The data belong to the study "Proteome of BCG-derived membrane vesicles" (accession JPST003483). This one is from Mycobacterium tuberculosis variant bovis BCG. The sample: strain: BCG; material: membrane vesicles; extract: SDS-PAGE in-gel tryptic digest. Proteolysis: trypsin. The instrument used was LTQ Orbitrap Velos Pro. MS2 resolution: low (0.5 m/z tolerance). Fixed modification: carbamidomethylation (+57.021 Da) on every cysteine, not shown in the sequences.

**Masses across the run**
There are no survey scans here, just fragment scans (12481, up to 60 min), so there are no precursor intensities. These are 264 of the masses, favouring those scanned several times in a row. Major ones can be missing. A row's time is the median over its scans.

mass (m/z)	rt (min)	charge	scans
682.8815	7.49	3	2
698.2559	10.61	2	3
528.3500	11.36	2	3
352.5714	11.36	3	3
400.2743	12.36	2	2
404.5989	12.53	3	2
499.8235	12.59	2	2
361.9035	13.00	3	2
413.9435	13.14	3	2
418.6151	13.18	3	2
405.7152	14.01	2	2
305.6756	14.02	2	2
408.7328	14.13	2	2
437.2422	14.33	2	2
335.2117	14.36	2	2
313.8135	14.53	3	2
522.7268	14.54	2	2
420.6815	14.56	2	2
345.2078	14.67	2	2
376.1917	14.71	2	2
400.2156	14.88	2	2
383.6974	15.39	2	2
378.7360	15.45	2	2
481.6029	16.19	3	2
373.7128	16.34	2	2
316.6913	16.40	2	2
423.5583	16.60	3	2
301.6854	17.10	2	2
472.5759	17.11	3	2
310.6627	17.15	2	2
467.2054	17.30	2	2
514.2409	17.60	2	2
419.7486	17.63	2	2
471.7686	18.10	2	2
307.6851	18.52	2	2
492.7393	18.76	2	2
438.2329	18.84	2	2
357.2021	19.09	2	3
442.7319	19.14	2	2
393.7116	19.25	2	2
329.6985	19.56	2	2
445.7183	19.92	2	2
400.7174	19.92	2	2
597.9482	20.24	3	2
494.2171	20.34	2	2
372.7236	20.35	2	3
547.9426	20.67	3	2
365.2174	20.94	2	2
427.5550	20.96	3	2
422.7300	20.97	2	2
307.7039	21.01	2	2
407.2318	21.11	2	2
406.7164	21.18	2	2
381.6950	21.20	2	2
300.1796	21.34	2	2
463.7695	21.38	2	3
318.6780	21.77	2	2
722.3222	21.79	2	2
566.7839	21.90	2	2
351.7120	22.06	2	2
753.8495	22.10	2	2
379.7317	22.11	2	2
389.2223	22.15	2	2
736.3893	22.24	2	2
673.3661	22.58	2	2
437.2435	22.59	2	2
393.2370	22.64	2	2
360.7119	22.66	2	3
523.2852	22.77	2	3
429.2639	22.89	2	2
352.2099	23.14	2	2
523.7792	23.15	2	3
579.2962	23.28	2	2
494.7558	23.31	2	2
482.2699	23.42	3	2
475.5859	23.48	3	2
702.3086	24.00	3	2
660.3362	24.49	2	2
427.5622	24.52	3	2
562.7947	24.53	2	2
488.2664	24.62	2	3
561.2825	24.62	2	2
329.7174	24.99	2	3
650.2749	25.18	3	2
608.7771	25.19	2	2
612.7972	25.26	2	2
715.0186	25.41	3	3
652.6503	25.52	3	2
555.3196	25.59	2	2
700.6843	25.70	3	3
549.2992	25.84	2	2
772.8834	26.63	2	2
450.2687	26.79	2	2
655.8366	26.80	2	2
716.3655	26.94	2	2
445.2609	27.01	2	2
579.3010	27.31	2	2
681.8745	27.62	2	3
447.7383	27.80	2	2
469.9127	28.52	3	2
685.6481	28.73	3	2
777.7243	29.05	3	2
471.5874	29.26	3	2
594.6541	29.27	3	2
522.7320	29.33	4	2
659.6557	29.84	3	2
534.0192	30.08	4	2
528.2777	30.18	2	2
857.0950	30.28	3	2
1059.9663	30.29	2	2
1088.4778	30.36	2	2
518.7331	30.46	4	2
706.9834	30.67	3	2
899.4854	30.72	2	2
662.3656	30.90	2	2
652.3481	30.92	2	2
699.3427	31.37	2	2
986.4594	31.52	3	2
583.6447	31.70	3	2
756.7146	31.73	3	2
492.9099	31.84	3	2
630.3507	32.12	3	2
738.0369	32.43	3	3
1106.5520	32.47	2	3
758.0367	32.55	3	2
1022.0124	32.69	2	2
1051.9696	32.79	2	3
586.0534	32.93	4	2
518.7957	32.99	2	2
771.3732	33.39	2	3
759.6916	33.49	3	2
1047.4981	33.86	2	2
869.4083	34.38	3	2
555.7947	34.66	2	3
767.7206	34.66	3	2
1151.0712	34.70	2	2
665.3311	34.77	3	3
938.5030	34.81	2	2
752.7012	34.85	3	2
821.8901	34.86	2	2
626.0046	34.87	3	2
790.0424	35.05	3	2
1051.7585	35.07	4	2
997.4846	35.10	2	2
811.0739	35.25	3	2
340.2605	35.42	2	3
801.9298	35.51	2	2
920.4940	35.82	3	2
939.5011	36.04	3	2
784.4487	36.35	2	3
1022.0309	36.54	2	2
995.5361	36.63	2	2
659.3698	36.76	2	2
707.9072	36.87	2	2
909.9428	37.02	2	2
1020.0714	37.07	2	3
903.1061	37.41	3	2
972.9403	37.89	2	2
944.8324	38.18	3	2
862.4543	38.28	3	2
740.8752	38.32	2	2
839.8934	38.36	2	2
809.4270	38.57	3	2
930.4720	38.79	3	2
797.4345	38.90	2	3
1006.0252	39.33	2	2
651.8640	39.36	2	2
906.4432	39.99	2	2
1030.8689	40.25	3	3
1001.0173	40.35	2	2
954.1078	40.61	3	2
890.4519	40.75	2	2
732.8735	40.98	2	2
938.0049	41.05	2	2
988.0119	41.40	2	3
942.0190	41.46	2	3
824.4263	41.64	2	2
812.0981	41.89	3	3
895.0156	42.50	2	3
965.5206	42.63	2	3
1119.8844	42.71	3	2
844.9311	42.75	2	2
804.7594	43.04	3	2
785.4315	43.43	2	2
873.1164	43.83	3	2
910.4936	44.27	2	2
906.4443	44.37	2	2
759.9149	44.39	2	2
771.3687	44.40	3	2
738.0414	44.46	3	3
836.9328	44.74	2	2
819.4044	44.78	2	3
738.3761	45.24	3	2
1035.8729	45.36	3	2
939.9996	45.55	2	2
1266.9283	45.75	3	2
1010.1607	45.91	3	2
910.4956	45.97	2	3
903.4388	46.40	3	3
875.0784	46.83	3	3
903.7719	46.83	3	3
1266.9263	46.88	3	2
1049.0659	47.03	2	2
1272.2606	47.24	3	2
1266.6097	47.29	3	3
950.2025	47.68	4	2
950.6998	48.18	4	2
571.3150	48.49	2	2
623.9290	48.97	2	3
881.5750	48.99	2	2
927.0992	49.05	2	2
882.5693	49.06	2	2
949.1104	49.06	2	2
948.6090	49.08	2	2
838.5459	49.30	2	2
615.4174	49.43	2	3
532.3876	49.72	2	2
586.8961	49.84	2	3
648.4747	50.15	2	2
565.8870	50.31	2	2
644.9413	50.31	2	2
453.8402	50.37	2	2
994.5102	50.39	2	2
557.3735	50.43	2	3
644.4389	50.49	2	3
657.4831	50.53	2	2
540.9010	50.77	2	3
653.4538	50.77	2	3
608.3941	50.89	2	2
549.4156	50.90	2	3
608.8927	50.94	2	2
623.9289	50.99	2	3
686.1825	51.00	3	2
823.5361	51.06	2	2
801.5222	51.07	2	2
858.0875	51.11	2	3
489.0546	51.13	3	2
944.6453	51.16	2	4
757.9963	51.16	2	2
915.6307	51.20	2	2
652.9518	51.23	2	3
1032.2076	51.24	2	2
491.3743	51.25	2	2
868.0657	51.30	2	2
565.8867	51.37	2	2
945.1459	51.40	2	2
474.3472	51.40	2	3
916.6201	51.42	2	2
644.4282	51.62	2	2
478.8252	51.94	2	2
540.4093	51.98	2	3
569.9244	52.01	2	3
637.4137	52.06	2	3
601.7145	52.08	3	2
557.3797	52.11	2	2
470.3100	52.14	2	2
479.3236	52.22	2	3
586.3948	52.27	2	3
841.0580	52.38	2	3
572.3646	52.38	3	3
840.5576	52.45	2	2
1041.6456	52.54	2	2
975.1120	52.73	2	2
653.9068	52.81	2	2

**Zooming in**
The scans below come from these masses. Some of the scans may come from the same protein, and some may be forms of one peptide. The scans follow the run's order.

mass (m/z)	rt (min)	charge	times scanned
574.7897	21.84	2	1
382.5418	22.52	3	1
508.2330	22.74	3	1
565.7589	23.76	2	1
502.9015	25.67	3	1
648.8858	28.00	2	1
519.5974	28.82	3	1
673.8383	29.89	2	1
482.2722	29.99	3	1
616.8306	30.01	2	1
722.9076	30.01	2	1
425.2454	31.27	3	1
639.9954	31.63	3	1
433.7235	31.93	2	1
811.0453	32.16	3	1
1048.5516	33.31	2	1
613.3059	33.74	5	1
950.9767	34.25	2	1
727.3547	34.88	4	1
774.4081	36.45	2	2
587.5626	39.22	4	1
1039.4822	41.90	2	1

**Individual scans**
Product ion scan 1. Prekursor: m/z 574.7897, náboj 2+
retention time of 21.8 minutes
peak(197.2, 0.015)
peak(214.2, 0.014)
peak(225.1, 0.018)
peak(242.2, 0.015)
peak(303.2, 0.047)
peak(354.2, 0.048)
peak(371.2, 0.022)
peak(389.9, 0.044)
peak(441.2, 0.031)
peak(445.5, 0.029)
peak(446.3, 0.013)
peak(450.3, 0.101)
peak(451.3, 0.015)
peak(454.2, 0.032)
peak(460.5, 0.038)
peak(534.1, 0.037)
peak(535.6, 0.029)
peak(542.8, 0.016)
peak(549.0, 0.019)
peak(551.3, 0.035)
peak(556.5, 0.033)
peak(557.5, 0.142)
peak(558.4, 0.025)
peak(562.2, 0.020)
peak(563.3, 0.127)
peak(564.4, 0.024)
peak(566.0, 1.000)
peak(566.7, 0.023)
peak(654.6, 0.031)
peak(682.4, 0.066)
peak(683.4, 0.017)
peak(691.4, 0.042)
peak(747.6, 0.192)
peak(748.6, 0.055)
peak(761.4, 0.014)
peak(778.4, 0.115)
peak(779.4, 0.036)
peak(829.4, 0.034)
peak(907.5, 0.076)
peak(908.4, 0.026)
Best candidate: QIESQLM(+15.99)QR
Conf.: 0.99
From: Protein translocase subunit SecY (secY, P9WGN3)
Fragment ions:
303.2,y2
450.3,y3
563.3,y4
691.4,y5
778.4,y6
389.9,y6²⁺
907.5,y7
454.2,y7²⁺
242.2,b2
371.2,b3
225.1,b2-NH3
354.2,b3-NH3
441.2,b4-NH3
682.4,b6-NH3
829.4,b7-NH3
214.2,a2
566.0,p-H2O²⁺
451.3,y3 M+1
564.4,y4 M+1
683.4,b6-NH3 M+1
779.4,y6 M+1
908.4,y7 M+1

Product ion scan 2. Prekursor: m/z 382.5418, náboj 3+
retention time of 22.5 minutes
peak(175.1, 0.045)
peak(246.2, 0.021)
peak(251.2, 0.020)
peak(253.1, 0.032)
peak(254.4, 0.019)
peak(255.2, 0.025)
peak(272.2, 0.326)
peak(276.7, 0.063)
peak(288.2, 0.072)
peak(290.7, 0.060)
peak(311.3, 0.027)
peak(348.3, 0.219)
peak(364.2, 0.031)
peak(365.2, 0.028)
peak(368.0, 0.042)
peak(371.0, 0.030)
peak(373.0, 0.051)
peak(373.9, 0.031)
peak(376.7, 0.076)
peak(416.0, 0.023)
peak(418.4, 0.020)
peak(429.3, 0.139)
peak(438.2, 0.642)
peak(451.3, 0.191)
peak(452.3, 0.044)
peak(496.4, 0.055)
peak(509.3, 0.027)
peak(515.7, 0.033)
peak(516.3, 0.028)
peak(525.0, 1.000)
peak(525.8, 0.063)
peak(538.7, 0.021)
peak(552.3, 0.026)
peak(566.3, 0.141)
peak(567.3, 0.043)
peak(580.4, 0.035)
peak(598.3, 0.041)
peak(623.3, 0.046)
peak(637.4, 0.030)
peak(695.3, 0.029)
Best candidate: PGRPTADYLR
Conf.: 0.99
From: Protein translocase subunit SecY (secY, P9WGN3)
Fragment ions:
175.1,y1
288.2,y2
451.3,y3
566.3,y4
637.4,y5
418.4,y7²⁺
496.4,y8²⁺
525.0,y9²⁺
311.3,b3
509.3,b5
255.2,b5²⁺
580.4,b6
290.7,b6²⁺
695.3,b7
348.3,b7²⁺
452.3,y3 M+1
567.3,y4 M+1

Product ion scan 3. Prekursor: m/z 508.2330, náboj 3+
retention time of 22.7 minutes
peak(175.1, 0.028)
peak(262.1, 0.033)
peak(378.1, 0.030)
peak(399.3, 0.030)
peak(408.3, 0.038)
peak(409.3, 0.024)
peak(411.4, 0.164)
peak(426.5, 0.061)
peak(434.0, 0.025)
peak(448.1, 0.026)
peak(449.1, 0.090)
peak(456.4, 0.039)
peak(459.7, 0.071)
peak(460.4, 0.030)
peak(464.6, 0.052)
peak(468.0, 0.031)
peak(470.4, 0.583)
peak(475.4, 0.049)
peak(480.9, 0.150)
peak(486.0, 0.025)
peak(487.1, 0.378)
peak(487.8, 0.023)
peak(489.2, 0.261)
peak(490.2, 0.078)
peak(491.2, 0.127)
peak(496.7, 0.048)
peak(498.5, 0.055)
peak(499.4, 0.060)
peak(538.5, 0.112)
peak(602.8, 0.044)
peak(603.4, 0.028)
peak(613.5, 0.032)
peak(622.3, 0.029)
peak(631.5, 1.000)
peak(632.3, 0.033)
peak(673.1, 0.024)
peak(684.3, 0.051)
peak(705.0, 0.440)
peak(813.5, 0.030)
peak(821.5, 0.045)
Best candidate: GGM(+15.99)GEVYEAEHTVK
Conf.: 0.99
From: Serine/threonine-protein kinase PknH (pknH, P9WI71)
Fragment ions:
613.5,y5
684.3,y6
813.5,y7
538.5,y9²⁺
602.8,y10²⁺
631.5,y11²⁺
705.0,y12²⁺
470.4,y12³⁺
262.1,b3
448.1,b5
411.4,b8-H2O²⁺
489.2,y8²⁺ or y13³⁺

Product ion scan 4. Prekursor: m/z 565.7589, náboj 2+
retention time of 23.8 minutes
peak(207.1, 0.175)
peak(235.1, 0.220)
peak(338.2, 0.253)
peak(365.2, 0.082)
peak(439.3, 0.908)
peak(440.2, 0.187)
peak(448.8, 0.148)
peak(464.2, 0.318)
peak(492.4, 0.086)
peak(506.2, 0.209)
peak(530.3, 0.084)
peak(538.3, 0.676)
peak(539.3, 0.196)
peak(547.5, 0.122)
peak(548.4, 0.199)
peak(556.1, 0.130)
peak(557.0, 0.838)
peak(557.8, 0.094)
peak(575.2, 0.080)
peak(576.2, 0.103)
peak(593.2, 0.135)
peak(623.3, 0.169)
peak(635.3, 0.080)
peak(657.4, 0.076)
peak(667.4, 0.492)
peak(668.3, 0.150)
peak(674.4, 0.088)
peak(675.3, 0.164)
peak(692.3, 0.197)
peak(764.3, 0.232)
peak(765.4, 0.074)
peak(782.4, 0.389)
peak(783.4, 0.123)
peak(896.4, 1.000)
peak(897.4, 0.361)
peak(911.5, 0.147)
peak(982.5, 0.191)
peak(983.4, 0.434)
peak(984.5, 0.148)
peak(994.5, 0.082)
Best candidate: FSNDEVTYR
Conf.: 0.99
From: Serine/threonine-protein kinase PknH (pknH, P9WI71)
Fragment ions:
338.2,y2
439.3,y3
538.3,y4
667.4,y5
782.4,y6
896.4,y7
448.8,y7²⁺
983.4,y8
492.4,y8²⁺
235.1,b2
464.2,b4
593.2,b5
692.3,b6
764.3,y6-H2O
575.2,b5-H2O
576.2,b5-NH3
675.3,b6-NH3
207.1,a2
557.0,p-H2O²⁺
440.2,y3 M+1
539.3,y4 M+1
668.3,y5 M+1
783.4,y6 M+1
897.4,y7 M+1
984.5,y8 M+1

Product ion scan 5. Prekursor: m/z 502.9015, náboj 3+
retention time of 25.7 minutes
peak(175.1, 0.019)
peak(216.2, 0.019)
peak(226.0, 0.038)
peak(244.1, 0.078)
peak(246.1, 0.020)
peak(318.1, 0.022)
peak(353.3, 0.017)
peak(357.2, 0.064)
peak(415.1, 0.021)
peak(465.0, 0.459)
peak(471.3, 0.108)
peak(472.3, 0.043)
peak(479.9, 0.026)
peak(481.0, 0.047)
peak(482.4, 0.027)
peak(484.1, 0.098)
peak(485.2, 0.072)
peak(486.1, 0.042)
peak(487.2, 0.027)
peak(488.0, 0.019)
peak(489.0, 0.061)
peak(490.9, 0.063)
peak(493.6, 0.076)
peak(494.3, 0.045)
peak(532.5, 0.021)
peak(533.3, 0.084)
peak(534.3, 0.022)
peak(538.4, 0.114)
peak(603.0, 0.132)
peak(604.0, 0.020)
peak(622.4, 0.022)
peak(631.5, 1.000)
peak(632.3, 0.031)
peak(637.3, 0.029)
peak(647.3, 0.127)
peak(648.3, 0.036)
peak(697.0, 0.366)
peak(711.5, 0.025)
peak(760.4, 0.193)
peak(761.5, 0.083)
Compared with scan 3, this peptide measures about 15.99 Da lighter. Recurring here: that scan's y9²⁺ and y10²⁺. Moved by the same mass, divided by the ion's charge: that scan's y12²⁺ to 697.0, y12³⁺ to 465.0.
Best candidate: GGMGEVYEAEHTVK
Conf.: 0.99
From: Serine/threonine-protein kinase PknH (pknH, P9WI71)
Fragment ions:
489.0,y8²⁺
538.4,y9²⁺
603.0,y10²⁺
697.0,y12²⁺
465.0,y12³⁺
484.1,y13³⁺ or y4
631.5,y11²⁺ or b12²⁺

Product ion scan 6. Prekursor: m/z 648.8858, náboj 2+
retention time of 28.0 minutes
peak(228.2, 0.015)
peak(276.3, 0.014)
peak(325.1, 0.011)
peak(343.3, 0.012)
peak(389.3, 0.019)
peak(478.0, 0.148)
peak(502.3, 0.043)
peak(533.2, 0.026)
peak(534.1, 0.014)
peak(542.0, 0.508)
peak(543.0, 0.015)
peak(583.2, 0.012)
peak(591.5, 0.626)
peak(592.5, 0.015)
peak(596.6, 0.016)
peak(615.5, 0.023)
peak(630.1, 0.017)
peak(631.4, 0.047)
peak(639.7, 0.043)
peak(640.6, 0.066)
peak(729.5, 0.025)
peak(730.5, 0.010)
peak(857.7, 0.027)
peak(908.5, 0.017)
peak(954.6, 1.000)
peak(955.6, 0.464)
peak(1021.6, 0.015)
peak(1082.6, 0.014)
Best candidate: DVKPQNILITR
Conf.: 0.99
From: Serine/threonine-protein kinase PknH (pknH, P9WI71)
Fragment ions:
389.3,y3
502.3,y4
615.5,y5
729.5,y6
857.7,y7
954.6,y8
478.0,y8²⁺
542.0,y9²⁺
591.5,y10²⁺
908.5,b8
1021.6,b9
730.5,y6 M+1
955.6,y8 M+1

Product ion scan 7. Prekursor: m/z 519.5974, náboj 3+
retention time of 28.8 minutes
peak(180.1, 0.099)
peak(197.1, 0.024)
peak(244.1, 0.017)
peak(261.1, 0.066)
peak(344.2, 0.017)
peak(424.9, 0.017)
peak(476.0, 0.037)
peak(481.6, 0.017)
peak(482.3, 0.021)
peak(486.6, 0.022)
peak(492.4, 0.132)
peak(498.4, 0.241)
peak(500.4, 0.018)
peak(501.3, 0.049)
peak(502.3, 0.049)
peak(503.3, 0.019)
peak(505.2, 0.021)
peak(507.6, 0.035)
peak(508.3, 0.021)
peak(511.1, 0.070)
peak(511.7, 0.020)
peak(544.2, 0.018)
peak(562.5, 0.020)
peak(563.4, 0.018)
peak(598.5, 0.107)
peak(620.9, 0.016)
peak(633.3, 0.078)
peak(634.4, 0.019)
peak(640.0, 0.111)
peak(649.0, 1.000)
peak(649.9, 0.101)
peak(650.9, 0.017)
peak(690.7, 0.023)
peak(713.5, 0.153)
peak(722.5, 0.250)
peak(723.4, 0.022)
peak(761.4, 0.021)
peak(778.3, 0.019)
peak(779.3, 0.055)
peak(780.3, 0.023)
Best candidate: LM(+15.99)TAEFSKDPVFR
Conf.: 0.99
From: Serine/threonine-protein kinase PknH (pknH, P9WI71)
Fragment ions:
633.3,y5
761.4,y6
498.4,y8²⁺
598.5,y10²⁺
649.0,y11²⁺
722.5,y12²⁺
261.1,b2
501.3,y4-NH3
640.0,y11-H2O²⁺
713.5,y12-H2O²⁺
634.4,y5 M+1

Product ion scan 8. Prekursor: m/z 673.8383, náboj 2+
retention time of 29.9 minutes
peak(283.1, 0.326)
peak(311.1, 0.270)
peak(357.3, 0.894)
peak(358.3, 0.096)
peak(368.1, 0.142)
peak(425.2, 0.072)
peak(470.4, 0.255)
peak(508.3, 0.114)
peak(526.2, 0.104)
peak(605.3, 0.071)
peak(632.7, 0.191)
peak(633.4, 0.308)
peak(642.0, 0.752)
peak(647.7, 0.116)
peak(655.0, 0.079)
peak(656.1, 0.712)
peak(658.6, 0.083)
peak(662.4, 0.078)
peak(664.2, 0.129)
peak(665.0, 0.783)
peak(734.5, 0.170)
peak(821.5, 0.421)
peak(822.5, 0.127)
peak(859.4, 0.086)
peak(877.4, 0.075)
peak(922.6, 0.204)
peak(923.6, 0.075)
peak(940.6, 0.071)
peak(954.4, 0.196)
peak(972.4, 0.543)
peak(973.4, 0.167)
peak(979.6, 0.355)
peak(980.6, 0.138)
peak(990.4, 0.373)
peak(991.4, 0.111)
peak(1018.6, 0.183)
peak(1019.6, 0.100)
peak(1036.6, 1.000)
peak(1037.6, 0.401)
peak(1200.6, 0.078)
Best candidate: M(+15.99)YGGTSTYLPLK
Conf.: 0.99
From: Protein translocase subunit SecY (secY, P9WGN3)
Fragment ions:
357.3,y3
470.4,y4
633.4,y5
734.5,y6
821.5,y7
922.6,y8
979.6,y9
1036.6,y10
311.1,b2
368.1,b3
425.2,b4
526.2,b5
877.4,b8
990.4,b9
1200.6,b11
1018.6,y10-H2O
508.3,b5-H2O
859.4,b8-H2O
972.4,b9-H2O
283.1,a2
665.0,p-H2O²⁺
358.3,y3 M+1
822.5,y7 M+1
923.6,y8 M+1
973.4,b9-H2O M+1
980.6,y9 M+1
991.4,b9 M+1
1037.6,y10 M+1

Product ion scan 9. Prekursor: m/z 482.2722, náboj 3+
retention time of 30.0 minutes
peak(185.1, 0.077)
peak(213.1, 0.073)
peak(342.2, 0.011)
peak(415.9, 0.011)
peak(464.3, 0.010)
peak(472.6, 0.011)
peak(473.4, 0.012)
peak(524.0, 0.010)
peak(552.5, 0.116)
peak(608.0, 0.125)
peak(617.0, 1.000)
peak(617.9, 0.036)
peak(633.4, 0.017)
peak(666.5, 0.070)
Best candidate: LVEGTDLDSVLKR
Conf.: 0.99
From: Serine/threonine-protein kinase PknH (pknH, P9WI71)
Fragment ions:
552.5,y10²⁺
617.0,y11²⁺
666.5,y12²⁺
213.1,b2
608.0,y11-H2O²⁺
185.1,a2

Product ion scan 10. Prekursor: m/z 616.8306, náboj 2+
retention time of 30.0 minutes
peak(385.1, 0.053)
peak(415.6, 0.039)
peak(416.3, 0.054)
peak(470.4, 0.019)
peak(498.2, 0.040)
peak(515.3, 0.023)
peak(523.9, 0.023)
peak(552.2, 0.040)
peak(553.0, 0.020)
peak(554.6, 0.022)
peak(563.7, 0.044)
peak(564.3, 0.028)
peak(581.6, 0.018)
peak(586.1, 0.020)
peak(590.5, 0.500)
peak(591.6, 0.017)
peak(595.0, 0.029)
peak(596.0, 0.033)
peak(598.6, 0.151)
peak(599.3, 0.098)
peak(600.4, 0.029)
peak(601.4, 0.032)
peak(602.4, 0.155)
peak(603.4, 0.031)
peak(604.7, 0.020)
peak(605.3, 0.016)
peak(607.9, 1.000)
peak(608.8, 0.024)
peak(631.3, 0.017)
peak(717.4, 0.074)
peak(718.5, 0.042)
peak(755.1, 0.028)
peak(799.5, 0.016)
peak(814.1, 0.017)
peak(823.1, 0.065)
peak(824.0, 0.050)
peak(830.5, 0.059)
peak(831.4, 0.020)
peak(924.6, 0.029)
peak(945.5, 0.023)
Best candidate: EGTDLDSVLKR
Conf.: 0.99
From: Serine/threonine-protein kinase PknH (pknH, P9WI71)
Fragment ions:
416.3,y3
515.3,y4
602.4,y5
717.4,y6
830.5,y7
945.5,y8
523.9,y9²⁺
552.2,y10²⁺
631.3,b6
385.1,b4-H2O
498.2,b5-H2O
607.9,p-H2O²⁺
603.4,y5 M+1
718.5,y6 M+1
831.4,y7 M+1

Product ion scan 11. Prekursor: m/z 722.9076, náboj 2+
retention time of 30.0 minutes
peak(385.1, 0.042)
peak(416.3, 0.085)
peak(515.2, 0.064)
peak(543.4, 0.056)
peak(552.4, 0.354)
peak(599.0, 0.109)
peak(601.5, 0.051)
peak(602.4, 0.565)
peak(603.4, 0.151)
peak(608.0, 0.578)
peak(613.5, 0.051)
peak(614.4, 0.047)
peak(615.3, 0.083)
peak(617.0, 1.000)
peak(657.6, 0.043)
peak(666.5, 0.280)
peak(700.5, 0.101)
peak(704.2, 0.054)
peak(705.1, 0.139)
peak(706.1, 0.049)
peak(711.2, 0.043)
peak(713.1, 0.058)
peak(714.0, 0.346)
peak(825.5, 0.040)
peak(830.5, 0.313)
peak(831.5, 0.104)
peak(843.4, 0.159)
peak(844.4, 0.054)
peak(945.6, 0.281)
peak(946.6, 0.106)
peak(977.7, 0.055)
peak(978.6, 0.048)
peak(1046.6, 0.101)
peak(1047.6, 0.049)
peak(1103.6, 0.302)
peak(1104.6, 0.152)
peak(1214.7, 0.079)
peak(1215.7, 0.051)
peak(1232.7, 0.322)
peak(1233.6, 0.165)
Same neutral mass as scan 9, in a different charge state and at about the same time. Shared peaks include that scan's y10²⁺, y11²⁺ and y12²⁺.
Best candidate: LVEGTDLDSVLKR
Conf.: 0.99
From: Serine/threonine-protein kinase PknH (pknH, P9WI71)
Fragment ions:
416.3,y3
602.4,y5
830.5,y7
945.6,y8
1046.6,y9
1103.6,y10
552.4,y10²⁺
1232.7,y11
617.0,y11²⁺
666.5,y12²⁺
615.3,b6
843.4,b8
543.4,y10-H2O²⁺
1214.7,y11-H2O
608.0,y11-H2O²⁺
825.5,b8-H2O
714.0,p-H2O²⁺
603.4,y5 M+1
831.5,y7 M+1
844.4,b8 M+1
946.6,y8 M+1
1047.6,y9 M+1
1104.6,y10 M+1
1215.7,y11-H2O M+1
1233.6,y11 M+1

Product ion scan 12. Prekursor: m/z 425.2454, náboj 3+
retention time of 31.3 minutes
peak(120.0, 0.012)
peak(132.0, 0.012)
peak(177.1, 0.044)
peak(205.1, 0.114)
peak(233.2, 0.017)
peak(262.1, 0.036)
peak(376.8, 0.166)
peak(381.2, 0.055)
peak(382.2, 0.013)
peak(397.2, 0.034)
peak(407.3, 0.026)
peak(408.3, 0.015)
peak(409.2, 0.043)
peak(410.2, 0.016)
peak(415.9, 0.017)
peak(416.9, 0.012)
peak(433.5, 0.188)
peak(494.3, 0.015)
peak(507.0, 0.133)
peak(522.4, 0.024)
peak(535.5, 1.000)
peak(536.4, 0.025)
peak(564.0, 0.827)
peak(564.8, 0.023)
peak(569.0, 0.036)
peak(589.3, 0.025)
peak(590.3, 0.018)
Best candidate: FGGFIPGIRPGR
Conf.: 0.90
From: Protein translocase subunit SecY (secY, P9WGN3)
Fragment ions:
376.8,y7²⁺
433.5,y8²⁺
507.0,y9²⁺
535.5,y10²⁺
564.0,y11²⁺
205.1,b2
262.1,b3
409.2,b4
522.4,b5
177.1,a2
381.2,a4
410.2,b4 M+1

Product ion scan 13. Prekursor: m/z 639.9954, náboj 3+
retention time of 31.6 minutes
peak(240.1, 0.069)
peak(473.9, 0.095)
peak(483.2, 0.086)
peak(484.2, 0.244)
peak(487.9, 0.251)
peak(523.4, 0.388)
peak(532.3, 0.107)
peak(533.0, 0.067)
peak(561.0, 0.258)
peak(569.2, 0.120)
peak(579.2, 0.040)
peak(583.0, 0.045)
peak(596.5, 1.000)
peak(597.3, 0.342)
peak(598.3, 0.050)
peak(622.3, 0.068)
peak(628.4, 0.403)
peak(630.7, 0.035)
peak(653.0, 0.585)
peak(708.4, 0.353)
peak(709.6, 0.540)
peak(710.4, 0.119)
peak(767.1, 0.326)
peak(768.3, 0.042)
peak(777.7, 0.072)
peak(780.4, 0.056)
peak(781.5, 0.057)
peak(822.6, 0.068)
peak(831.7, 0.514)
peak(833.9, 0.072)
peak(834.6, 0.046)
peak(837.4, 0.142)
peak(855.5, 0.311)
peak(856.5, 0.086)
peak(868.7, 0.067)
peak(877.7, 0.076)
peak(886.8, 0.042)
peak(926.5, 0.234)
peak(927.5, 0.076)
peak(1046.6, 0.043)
Best candidate: QQEDIIAGHAFPTYLSK
Conf.: 0.99
From: Transmembrane protein alanine and leucine rich (ERS007681_00829, A0A0T9VFP4)
Fragment ions:
708.4,y6
926.5,y8
561.0,y10²⁺
596.5,y11²⁺
653.0,y12²⁺
709.6,y13²⁺
767.1,y14²⁺
831.7,y15²⁺
822.6,y15-H2O²⁺
240.1,b2-NH3
483.2,b4-H2O
484.2,b4-NH3
780.4,b7-H2O
781.5,b7-NH3
487.9,b9-H2O²⁺
877.7,b16-H2O²⁺
523.4,b10-H2O²⁺ or y9-H2O²⁺
532.3,y9²⁺ or b10²⁺
837.4,y7-H2O or b8-H2O
855.5,y7 or b8
927.5,y8 M+1

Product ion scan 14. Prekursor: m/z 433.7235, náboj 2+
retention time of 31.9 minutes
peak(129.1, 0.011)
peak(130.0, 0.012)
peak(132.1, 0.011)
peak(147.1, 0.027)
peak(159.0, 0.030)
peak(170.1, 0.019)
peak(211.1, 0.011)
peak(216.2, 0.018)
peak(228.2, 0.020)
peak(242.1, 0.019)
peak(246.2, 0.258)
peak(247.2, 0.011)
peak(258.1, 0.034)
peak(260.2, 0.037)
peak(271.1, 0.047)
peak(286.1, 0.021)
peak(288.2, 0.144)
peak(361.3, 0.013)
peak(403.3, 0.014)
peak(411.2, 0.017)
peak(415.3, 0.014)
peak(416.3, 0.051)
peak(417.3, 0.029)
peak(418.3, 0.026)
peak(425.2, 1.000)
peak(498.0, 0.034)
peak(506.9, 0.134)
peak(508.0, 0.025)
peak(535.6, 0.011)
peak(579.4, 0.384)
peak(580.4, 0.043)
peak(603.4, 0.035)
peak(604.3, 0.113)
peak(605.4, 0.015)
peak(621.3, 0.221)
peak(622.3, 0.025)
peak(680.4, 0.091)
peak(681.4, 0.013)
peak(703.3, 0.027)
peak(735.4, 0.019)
Best candidate: WTFADVK
Conf.: 0.99
From: Serine/threonine-protein kinase PknH (pknH, P9WI71)
Fragment ions:
147.1,y1
246.2,y2
579.4,y5
680.4,y6
288.2,b2
621.3,b5
271.1,b2-NH3
603.4,b5-H2O
604.3,b5-NH3
260.2,a2
425.2,p-H2O²⁺
580.4,y5 M+1
605.4,b5-NH3 M+1
622.3,b5 M+1
681.4,y6 M+1

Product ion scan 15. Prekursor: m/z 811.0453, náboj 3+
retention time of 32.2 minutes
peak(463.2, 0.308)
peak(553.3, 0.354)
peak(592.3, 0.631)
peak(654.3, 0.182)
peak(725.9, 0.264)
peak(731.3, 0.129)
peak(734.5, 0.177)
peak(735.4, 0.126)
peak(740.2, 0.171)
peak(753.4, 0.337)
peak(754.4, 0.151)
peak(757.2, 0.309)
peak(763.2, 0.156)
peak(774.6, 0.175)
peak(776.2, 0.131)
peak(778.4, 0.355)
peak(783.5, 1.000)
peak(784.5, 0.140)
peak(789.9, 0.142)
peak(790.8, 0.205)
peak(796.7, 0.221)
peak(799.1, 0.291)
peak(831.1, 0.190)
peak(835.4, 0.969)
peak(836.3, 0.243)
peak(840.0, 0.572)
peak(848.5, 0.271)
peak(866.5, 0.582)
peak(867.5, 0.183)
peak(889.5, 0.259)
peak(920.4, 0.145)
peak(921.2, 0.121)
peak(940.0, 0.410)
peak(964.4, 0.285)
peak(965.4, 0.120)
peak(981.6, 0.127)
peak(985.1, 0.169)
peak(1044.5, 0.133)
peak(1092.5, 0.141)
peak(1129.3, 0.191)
Best candidate: GSPPTITVIDTQEGAEGWECQR
Conf.: 0.99
From: Serine/threonine-protein kinase PknH (pknH, P9WI71)
Fragment ions:
463.2,y3
592.3,y4
778.4,y5
835.4,y6
964.4,y7
1092.5,y9
783.5,y13²⁺
840.0,y14²⁺
889.5,y15²⁺
940.0,y16²⁺
553.3,b6
654.3,b7
753.4,b8
866.5,b9
981.6,b10
734.5,b15²⁺
799.1,b16²⁺
920.4,b18²⁺
985.1,b19²⁺
1129.3,b21²⁺
848.5,b9-H2O
789.9,b16-H2O²⁺
754.4,b8 M+1
836.3,y6 M+1
867.5,b9 M+1
965.4,y7 M+1

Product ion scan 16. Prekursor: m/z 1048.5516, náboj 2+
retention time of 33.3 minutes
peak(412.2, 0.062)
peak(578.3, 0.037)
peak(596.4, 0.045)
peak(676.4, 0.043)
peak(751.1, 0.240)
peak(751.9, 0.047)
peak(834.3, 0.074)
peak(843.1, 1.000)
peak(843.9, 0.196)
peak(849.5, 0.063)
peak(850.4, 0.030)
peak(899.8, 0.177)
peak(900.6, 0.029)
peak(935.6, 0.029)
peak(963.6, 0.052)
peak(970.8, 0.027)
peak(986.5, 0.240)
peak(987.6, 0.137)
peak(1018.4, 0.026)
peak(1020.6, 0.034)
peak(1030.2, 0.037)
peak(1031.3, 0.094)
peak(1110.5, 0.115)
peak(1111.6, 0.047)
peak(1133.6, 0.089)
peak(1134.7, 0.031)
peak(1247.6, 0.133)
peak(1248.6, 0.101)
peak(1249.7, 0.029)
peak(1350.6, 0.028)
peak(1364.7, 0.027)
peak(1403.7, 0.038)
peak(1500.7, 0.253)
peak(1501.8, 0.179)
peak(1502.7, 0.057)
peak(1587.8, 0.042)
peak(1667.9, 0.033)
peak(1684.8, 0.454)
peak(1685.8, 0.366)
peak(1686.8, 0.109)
Best candidate: VGAALPSPGVNFPNVQQCIK
Conf.: 0.99
From: Protein translocase subunit SecY (secY, P9WGN3)
Fragment ions:
676.4,y5
986.5,y8
1133.6,y9
1247.6,y10
1500.7,y13
751.1,y13²⁺
1587.8,y14
1684.8,y15
843.1,y15²⁺
899.8,y16²⁺
412.2,b5
596.4,b7
849.5,b10
963.6,b11
1110.5,b12
1667.9,y15-NH3
578.3,b7-H2O
850.4,b10 M+1
987.6,y8 M+1
1111.6,b12 M+1
1134.7,y9 M+1
1248.6,y10 M+1
1501.8,y13 M+1
1685.8,y15 M+1

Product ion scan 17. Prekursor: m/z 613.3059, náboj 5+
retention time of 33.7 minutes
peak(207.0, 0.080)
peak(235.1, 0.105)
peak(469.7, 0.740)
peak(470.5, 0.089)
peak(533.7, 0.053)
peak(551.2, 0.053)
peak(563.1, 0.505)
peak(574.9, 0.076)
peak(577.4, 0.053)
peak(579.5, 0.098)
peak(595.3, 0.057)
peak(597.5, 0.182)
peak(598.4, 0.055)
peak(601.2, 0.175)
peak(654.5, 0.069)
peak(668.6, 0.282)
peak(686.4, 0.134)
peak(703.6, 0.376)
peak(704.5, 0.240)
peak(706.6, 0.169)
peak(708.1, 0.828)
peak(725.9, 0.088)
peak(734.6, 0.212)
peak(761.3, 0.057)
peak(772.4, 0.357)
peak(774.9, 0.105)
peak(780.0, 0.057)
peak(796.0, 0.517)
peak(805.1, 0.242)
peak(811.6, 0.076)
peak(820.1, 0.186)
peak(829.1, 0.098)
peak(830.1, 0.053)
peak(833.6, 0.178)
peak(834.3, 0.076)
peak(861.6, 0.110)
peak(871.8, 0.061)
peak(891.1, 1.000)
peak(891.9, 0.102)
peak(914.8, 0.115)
Best candidate: YASAGDLALAAHEALSDPDQDHAADILRR
Conf.: 0.98
From: Serine/threonine-protein kinase PknH (pknH, P9WI71)
Fragment ions:
533.7,y9²⁺
761.3,y13²⁺
805.1,y14²⁺
861.6,y15²⁺
574.9,y15³⁺
734.6,y20³⁺
772.4,y21³⁺
796.0,y22³⁺
833.6,y23³⁺
871.8,y24³⁺
891.1,y25³⁺
914.8,y26³⁺
235.1,b2
829.1,b17²⁺
654.5,y5-H2O
820.1,b17-H2O²⁺
207.0,a2

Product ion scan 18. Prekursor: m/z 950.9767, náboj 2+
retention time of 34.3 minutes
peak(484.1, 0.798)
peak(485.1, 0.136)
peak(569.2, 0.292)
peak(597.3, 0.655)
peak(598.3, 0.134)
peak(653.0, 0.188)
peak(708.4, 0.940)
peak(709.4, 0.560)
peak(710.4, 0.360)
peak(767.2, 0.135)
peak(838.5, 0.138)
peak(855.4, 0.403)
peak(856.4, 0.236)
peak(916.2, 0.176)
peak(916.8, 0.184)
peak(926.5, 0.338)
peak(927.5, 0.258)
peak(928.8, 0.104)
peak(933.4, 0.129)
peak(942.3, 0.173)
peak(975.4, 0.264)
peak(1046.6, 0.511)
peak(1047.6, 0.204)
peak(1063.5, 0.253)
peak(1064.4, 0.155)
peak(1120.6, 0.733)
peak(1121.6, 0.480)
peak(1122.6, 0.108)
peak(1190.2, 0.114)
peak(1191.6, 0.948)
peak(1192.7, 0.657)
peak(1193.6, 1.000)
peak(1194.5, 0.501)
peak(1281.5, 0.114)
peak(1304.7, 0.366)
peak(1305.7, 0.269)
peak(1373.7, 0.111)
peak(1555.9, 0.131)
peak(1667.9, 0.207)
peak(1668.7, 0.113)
Relative to scan 13, the neutral mass is about 17.03 Da lighter. Recurring here: scan 13's y6, y8, y12²⁺ and y14²⁺.
Best candidate: (-17.03)-QQEDIIAGHAFPTYLSK
Conf.: 0.99
From: Transmembrane protein alanine and leucine rich (ERS007681_00829, A0A0T9VFP4)
Fragment ions:
708.4,y6
855.4,y7
926.5,y8
1063.5,y9
1120.6,y10
1191.6,y11
1304.7,y12
653.0,y12²⁺
767.2,y14²⁺
484.1,b4
597.3,b5
975.4,b9
1046.6,b10
1193.6,b11
1667.9,b15
1373.7,b13-H2O
569.2,a5
838.5,b8 or y7-NH3
942.3,p-H2O²⁺
485.1,b4 M+1
598.3,b5 M+1
709.4,y6 M+1
856.4,y7 M+1
1047.6,b10 M+1
1064.4,y9 M+1
1121.6,y10 M+1
1192.7,y11 M+1
1194.5,b11 M+1
1305.7,y12 M+1
1668.7,b15 M+1

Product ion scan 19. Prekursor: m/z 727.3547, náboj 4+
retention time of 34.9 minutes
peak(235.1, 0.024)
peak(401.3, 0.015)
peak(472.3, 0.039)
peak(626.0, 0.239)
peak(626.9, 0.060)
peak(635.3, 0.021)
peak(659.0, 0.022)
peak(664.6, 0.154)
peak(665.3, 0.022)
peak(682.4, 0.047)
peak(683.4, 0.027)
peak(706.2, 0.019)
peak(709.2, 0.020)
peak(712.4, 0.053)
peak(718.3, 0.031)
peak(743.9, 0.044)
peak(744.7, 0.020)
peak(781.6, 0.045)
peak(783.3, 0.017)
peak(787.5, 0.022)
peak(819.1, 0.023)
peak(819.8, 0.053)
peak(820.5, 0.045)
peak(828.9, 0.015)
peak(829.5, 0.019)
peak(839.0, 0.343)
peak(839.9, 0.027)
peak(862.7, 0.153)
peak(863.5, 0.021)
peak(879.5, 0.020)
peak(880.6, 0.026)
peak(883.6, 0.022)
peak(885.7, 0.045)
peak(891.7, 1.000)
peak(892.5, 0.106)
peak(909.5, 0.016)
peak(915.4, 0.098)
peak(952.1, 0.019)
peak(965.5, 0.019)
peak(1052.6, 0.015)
Compared with scan 17, the neutral mass is about 156.10 Da lighter. The peaks in common include that scan's b2. Shifted by that mass, divided by the ion's charge: that scan's y22³⁺ to 743.9 (y21³⁺ here), y23³⁺ to 781.6 (y22³⁺ here), y25³⁺ to 839.0 (y24³⁺ here).
Best candidate: YASAGDLALAAHEALSDPDQDHAADILR
Conf.: 0.99
From: Serine/threonine-protein kinase PknH (pknH, P9WI71)
Fragment ions:
626.0,y11²⁺
819.1,y15²⁺
883.6,y16²⁺
743.9,y21³⁺
781.6,y22³⁺
839.0,y24³⁺
891.7,y26³⁺
235.1,b2
892.5,y8-H2O
862.7,y25³⁺ or b9
915.4,y27³⁺ or b10-H2O

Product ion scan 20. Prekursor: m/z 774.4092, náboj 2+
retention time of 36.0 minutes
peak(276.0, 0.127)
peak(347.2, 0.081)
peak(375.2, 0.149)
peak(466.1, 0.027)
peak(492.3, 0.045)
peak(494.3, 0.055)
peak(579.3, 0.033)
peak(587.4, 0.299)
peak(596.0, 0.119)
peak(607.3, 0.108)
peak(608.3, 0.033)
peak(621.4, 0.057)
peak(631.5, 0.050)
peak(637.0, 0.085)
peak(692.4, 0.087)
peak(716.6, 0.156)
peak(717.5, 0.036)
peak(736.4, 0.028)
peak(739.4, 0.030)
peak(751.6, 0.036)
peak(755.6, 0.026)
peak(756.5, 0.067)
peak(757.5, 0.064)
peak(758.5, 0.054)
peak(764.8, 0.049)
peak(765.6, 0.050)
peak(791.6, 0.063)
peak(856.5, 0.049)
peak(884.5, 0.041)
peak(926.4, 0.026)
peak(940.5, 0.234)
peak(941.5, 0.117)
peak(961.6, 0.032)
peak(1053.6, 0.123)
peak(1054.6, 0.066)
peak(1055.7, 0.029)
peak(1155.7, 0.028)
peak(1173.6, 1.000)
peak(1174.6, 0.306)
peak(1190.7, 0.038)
Best candidate: GFAVPDGLVSLETSR
Conf.: 0.90
From: Transmembrane protein alanine and leucine rich (ERS007681_00829, A0A0T9VFP4)
Fragment ions:
492.3,y4
692.4,y6
791.6,y7
961.6,y9
1173.6,y11
637.0,y12²⁺
276.0,b3
375.2,b4
757.5,b8
856.5,b9
1155.7,y11-H2O
739.4,b8-H2O
347.2,a4
765.6,p-H2O²⁺
1174.6,y11 M+1

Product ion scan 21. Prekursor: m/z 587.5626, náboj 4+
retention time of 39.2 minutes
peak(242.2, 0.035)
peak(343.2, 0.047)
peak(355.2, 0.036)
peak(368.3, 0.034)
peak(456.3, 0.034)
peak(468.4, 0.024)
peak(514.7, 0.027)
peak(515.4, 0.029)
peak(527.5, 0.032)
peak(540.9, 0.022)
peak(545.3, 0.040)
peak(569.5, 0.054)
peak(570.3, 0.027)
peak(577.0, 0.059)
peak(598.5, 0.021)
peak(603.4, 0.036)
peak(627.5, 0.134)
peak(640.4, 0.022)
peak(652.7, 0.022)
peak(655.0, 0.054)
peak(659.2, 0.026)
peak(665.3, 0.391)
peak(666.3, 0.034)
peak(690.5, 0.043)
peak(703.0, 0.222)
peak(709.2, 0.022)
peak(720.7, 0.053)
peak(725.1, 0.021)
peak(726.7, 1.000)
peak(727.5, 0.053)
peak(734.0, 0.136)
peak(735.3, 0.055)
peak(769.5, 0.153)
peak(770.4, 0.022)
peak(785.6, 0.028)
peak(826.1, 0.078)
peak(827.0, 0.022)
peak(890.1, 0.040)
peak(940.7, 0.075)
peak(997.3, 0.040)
Best candidate: AVAIITQIASALDAAHADGVM(+15.99)HR
Conf.: 0.98
From: Serine/threonine-protein kinase PknH (pknH, P9WI71)
Fragment ions:
655.0,y12²⁺
690.5,y13²⁺
734.0,y14²⁺
769.5,y15²⁺
826.1,y16²⁺
890.1,y17²⁺
627.5,y18³⁺
997.3,y19²⁺
665.3,y19³⁺
703.0,y20³⁺
726.7,y21³⁺
242.2,b3
355.2,b4
468.4,b5
569.5,b6
577.0,b12²⁺
570.3,b6 M+1

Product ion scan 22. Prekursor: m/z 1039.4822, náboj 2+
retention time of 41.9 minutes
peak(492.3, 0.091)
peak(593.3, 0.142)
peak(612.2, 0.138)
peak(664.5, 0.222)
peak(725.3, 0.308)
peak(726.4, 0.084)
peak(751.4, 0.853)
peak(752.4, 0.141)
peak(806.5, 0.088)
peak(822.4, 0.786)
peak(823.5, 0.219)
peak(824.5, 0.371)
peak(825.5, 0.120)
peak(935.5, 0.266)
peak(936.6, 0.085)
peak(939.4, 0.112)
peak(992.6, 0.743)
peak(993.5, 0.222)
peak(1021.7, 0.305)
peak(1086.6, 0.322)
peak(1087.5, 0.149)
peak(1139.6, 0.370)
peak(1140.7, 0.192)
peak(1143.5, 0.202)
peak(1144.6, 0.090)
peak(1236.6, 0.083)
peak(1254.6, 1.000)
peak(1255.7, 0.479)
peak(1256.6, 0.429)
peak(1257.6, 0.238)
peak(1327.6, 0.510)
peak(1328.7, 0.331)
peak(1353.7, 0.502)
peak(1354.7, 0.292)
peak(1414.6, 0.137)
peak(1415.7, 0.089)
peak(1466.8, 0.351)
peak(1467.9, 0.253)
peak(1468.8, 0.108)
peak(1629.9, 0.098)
Best candidate: DDFAYLVDFGIASATTDEK
Conf.: 0.99
From: Serine/threonine-protein kinase PknH (pknH, P9WI71) (or a close relative)
Fragment ions:
492.3,y4
593.3,y5
664.5,y6
751.4,y7
822.4,y8
935.5,y9
992.6,y10
1139.6,y11
1254.6,y12
1353.7,y13
1466.8,y14
1629.9,y15
612.2,b5
725.3,b6
824.5,b7
939.4,b8
1086.6,b9
1143.5,b10
1327.6,b12
1414.6,b13
1236.6,y12-H2O
806.5,b7-H2O or y15-H2O²⁺
726.4,b6 M+1
752.4,y7 M+1
823.5,y8 M+1
825.5,b7 M+1
936.6,y9 M+1
993.5,y10 M+1
1087.5,b9 M+1
1140.7,y11 M+1
1144.6,b10 M+1
1255.7,y12 M+1
1328.7,b12 M+1
1354.7,y13 M+1
1415.7,b13 M+1
1467.9,y14 M+1

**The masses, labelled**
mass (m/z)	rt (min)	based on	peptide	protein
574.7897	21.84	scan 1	QIESQLM(+15.99)QR	secY
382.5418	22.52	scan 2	PGRPTADYLR	secY
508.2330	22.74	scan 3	GGM(+15.99)GEVYEAEHTVK	pknH
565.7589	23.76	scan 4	FSNDEVTYR	pknH
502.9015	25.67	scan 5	GGMGEVYEAEHTVK	pknH
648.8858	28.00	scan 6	DVKPQNILITR	pknH
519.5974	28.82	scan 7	LM(+15.99)TAEFSKDPVFR	pknH
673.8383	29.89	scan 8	M(+15.99)YGGTSTYLPLK	secY
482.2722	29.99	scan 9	LVEGTDLDSVLKR	pknH
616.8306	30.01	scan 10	EGTDLDSVLKR	pknH
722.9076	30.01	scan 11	LVEGTDLDSVLKR	pknH
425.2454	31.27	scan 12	FGGFIPGIRPGR	secY
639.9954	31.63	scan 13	QQEDIIAGHAFPTYLSK	Transmembrane protein alanine and leucine rich (A0A0T9VFP4)
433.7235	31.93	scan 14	WTFADVK	pknH
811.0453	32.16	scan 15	GSPPTITVIDTQEGAEGWECQR	pknH
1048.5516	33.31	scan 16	VGAALPSPGVNFPNVQQCIK	secY
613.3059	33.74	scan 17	YASAGDLALAAHEALSDPDQDHAADILRR	pknH
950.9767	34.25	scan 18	(-17.03)-QQEDIIAGHAFPTYLSK	Transmembrane protein alanine and leucine rich (A0A0T9VFP4)
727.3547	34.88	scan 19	YASAGDLALAAHEALSDPDQDHAADILR	pknH
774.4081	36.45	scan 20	GFAVPDGLVSLETSR	Transmembrane protein alanine and leucine rich (A0A0T9VFP4)
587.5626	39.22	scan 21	AVAIITQIASALDAAHADGVM(+15.99)HR	pknH
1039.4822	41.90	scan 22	DDFAYLVDFGIASATTDEK	pknH (or a close relative)

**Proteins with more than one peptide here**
- Scans 1, 2, 8, 12 and 16: 5 peptides of Protein translocase subunit SecY (secY, P9WGN3). These scans cover residues 30-49, 255-266, 352-370 and 426-434 of its 441 residues.
- Scans 3, 4, 5, 6, 7, 9, 10, 11, 14, 15, 17, 19, 21 and 22: 12 peptides of Serine/threonine-protein kinase PknH (pknH, P9WI71). These scans cover residues 25-38, 46-58, 95-107, 116-168, 187-195, 262-290 and 561-589 of its 626 residues. 1 of the peptides could also come from a close relative.
- Scans 13, 18 and 20: 2 peptides of Transmembrane protein alanine and leucine rich (ERS007681_00829, A0A0T9VFP4). These scans cover residues 355-371 and 627-641 of its 666 residues.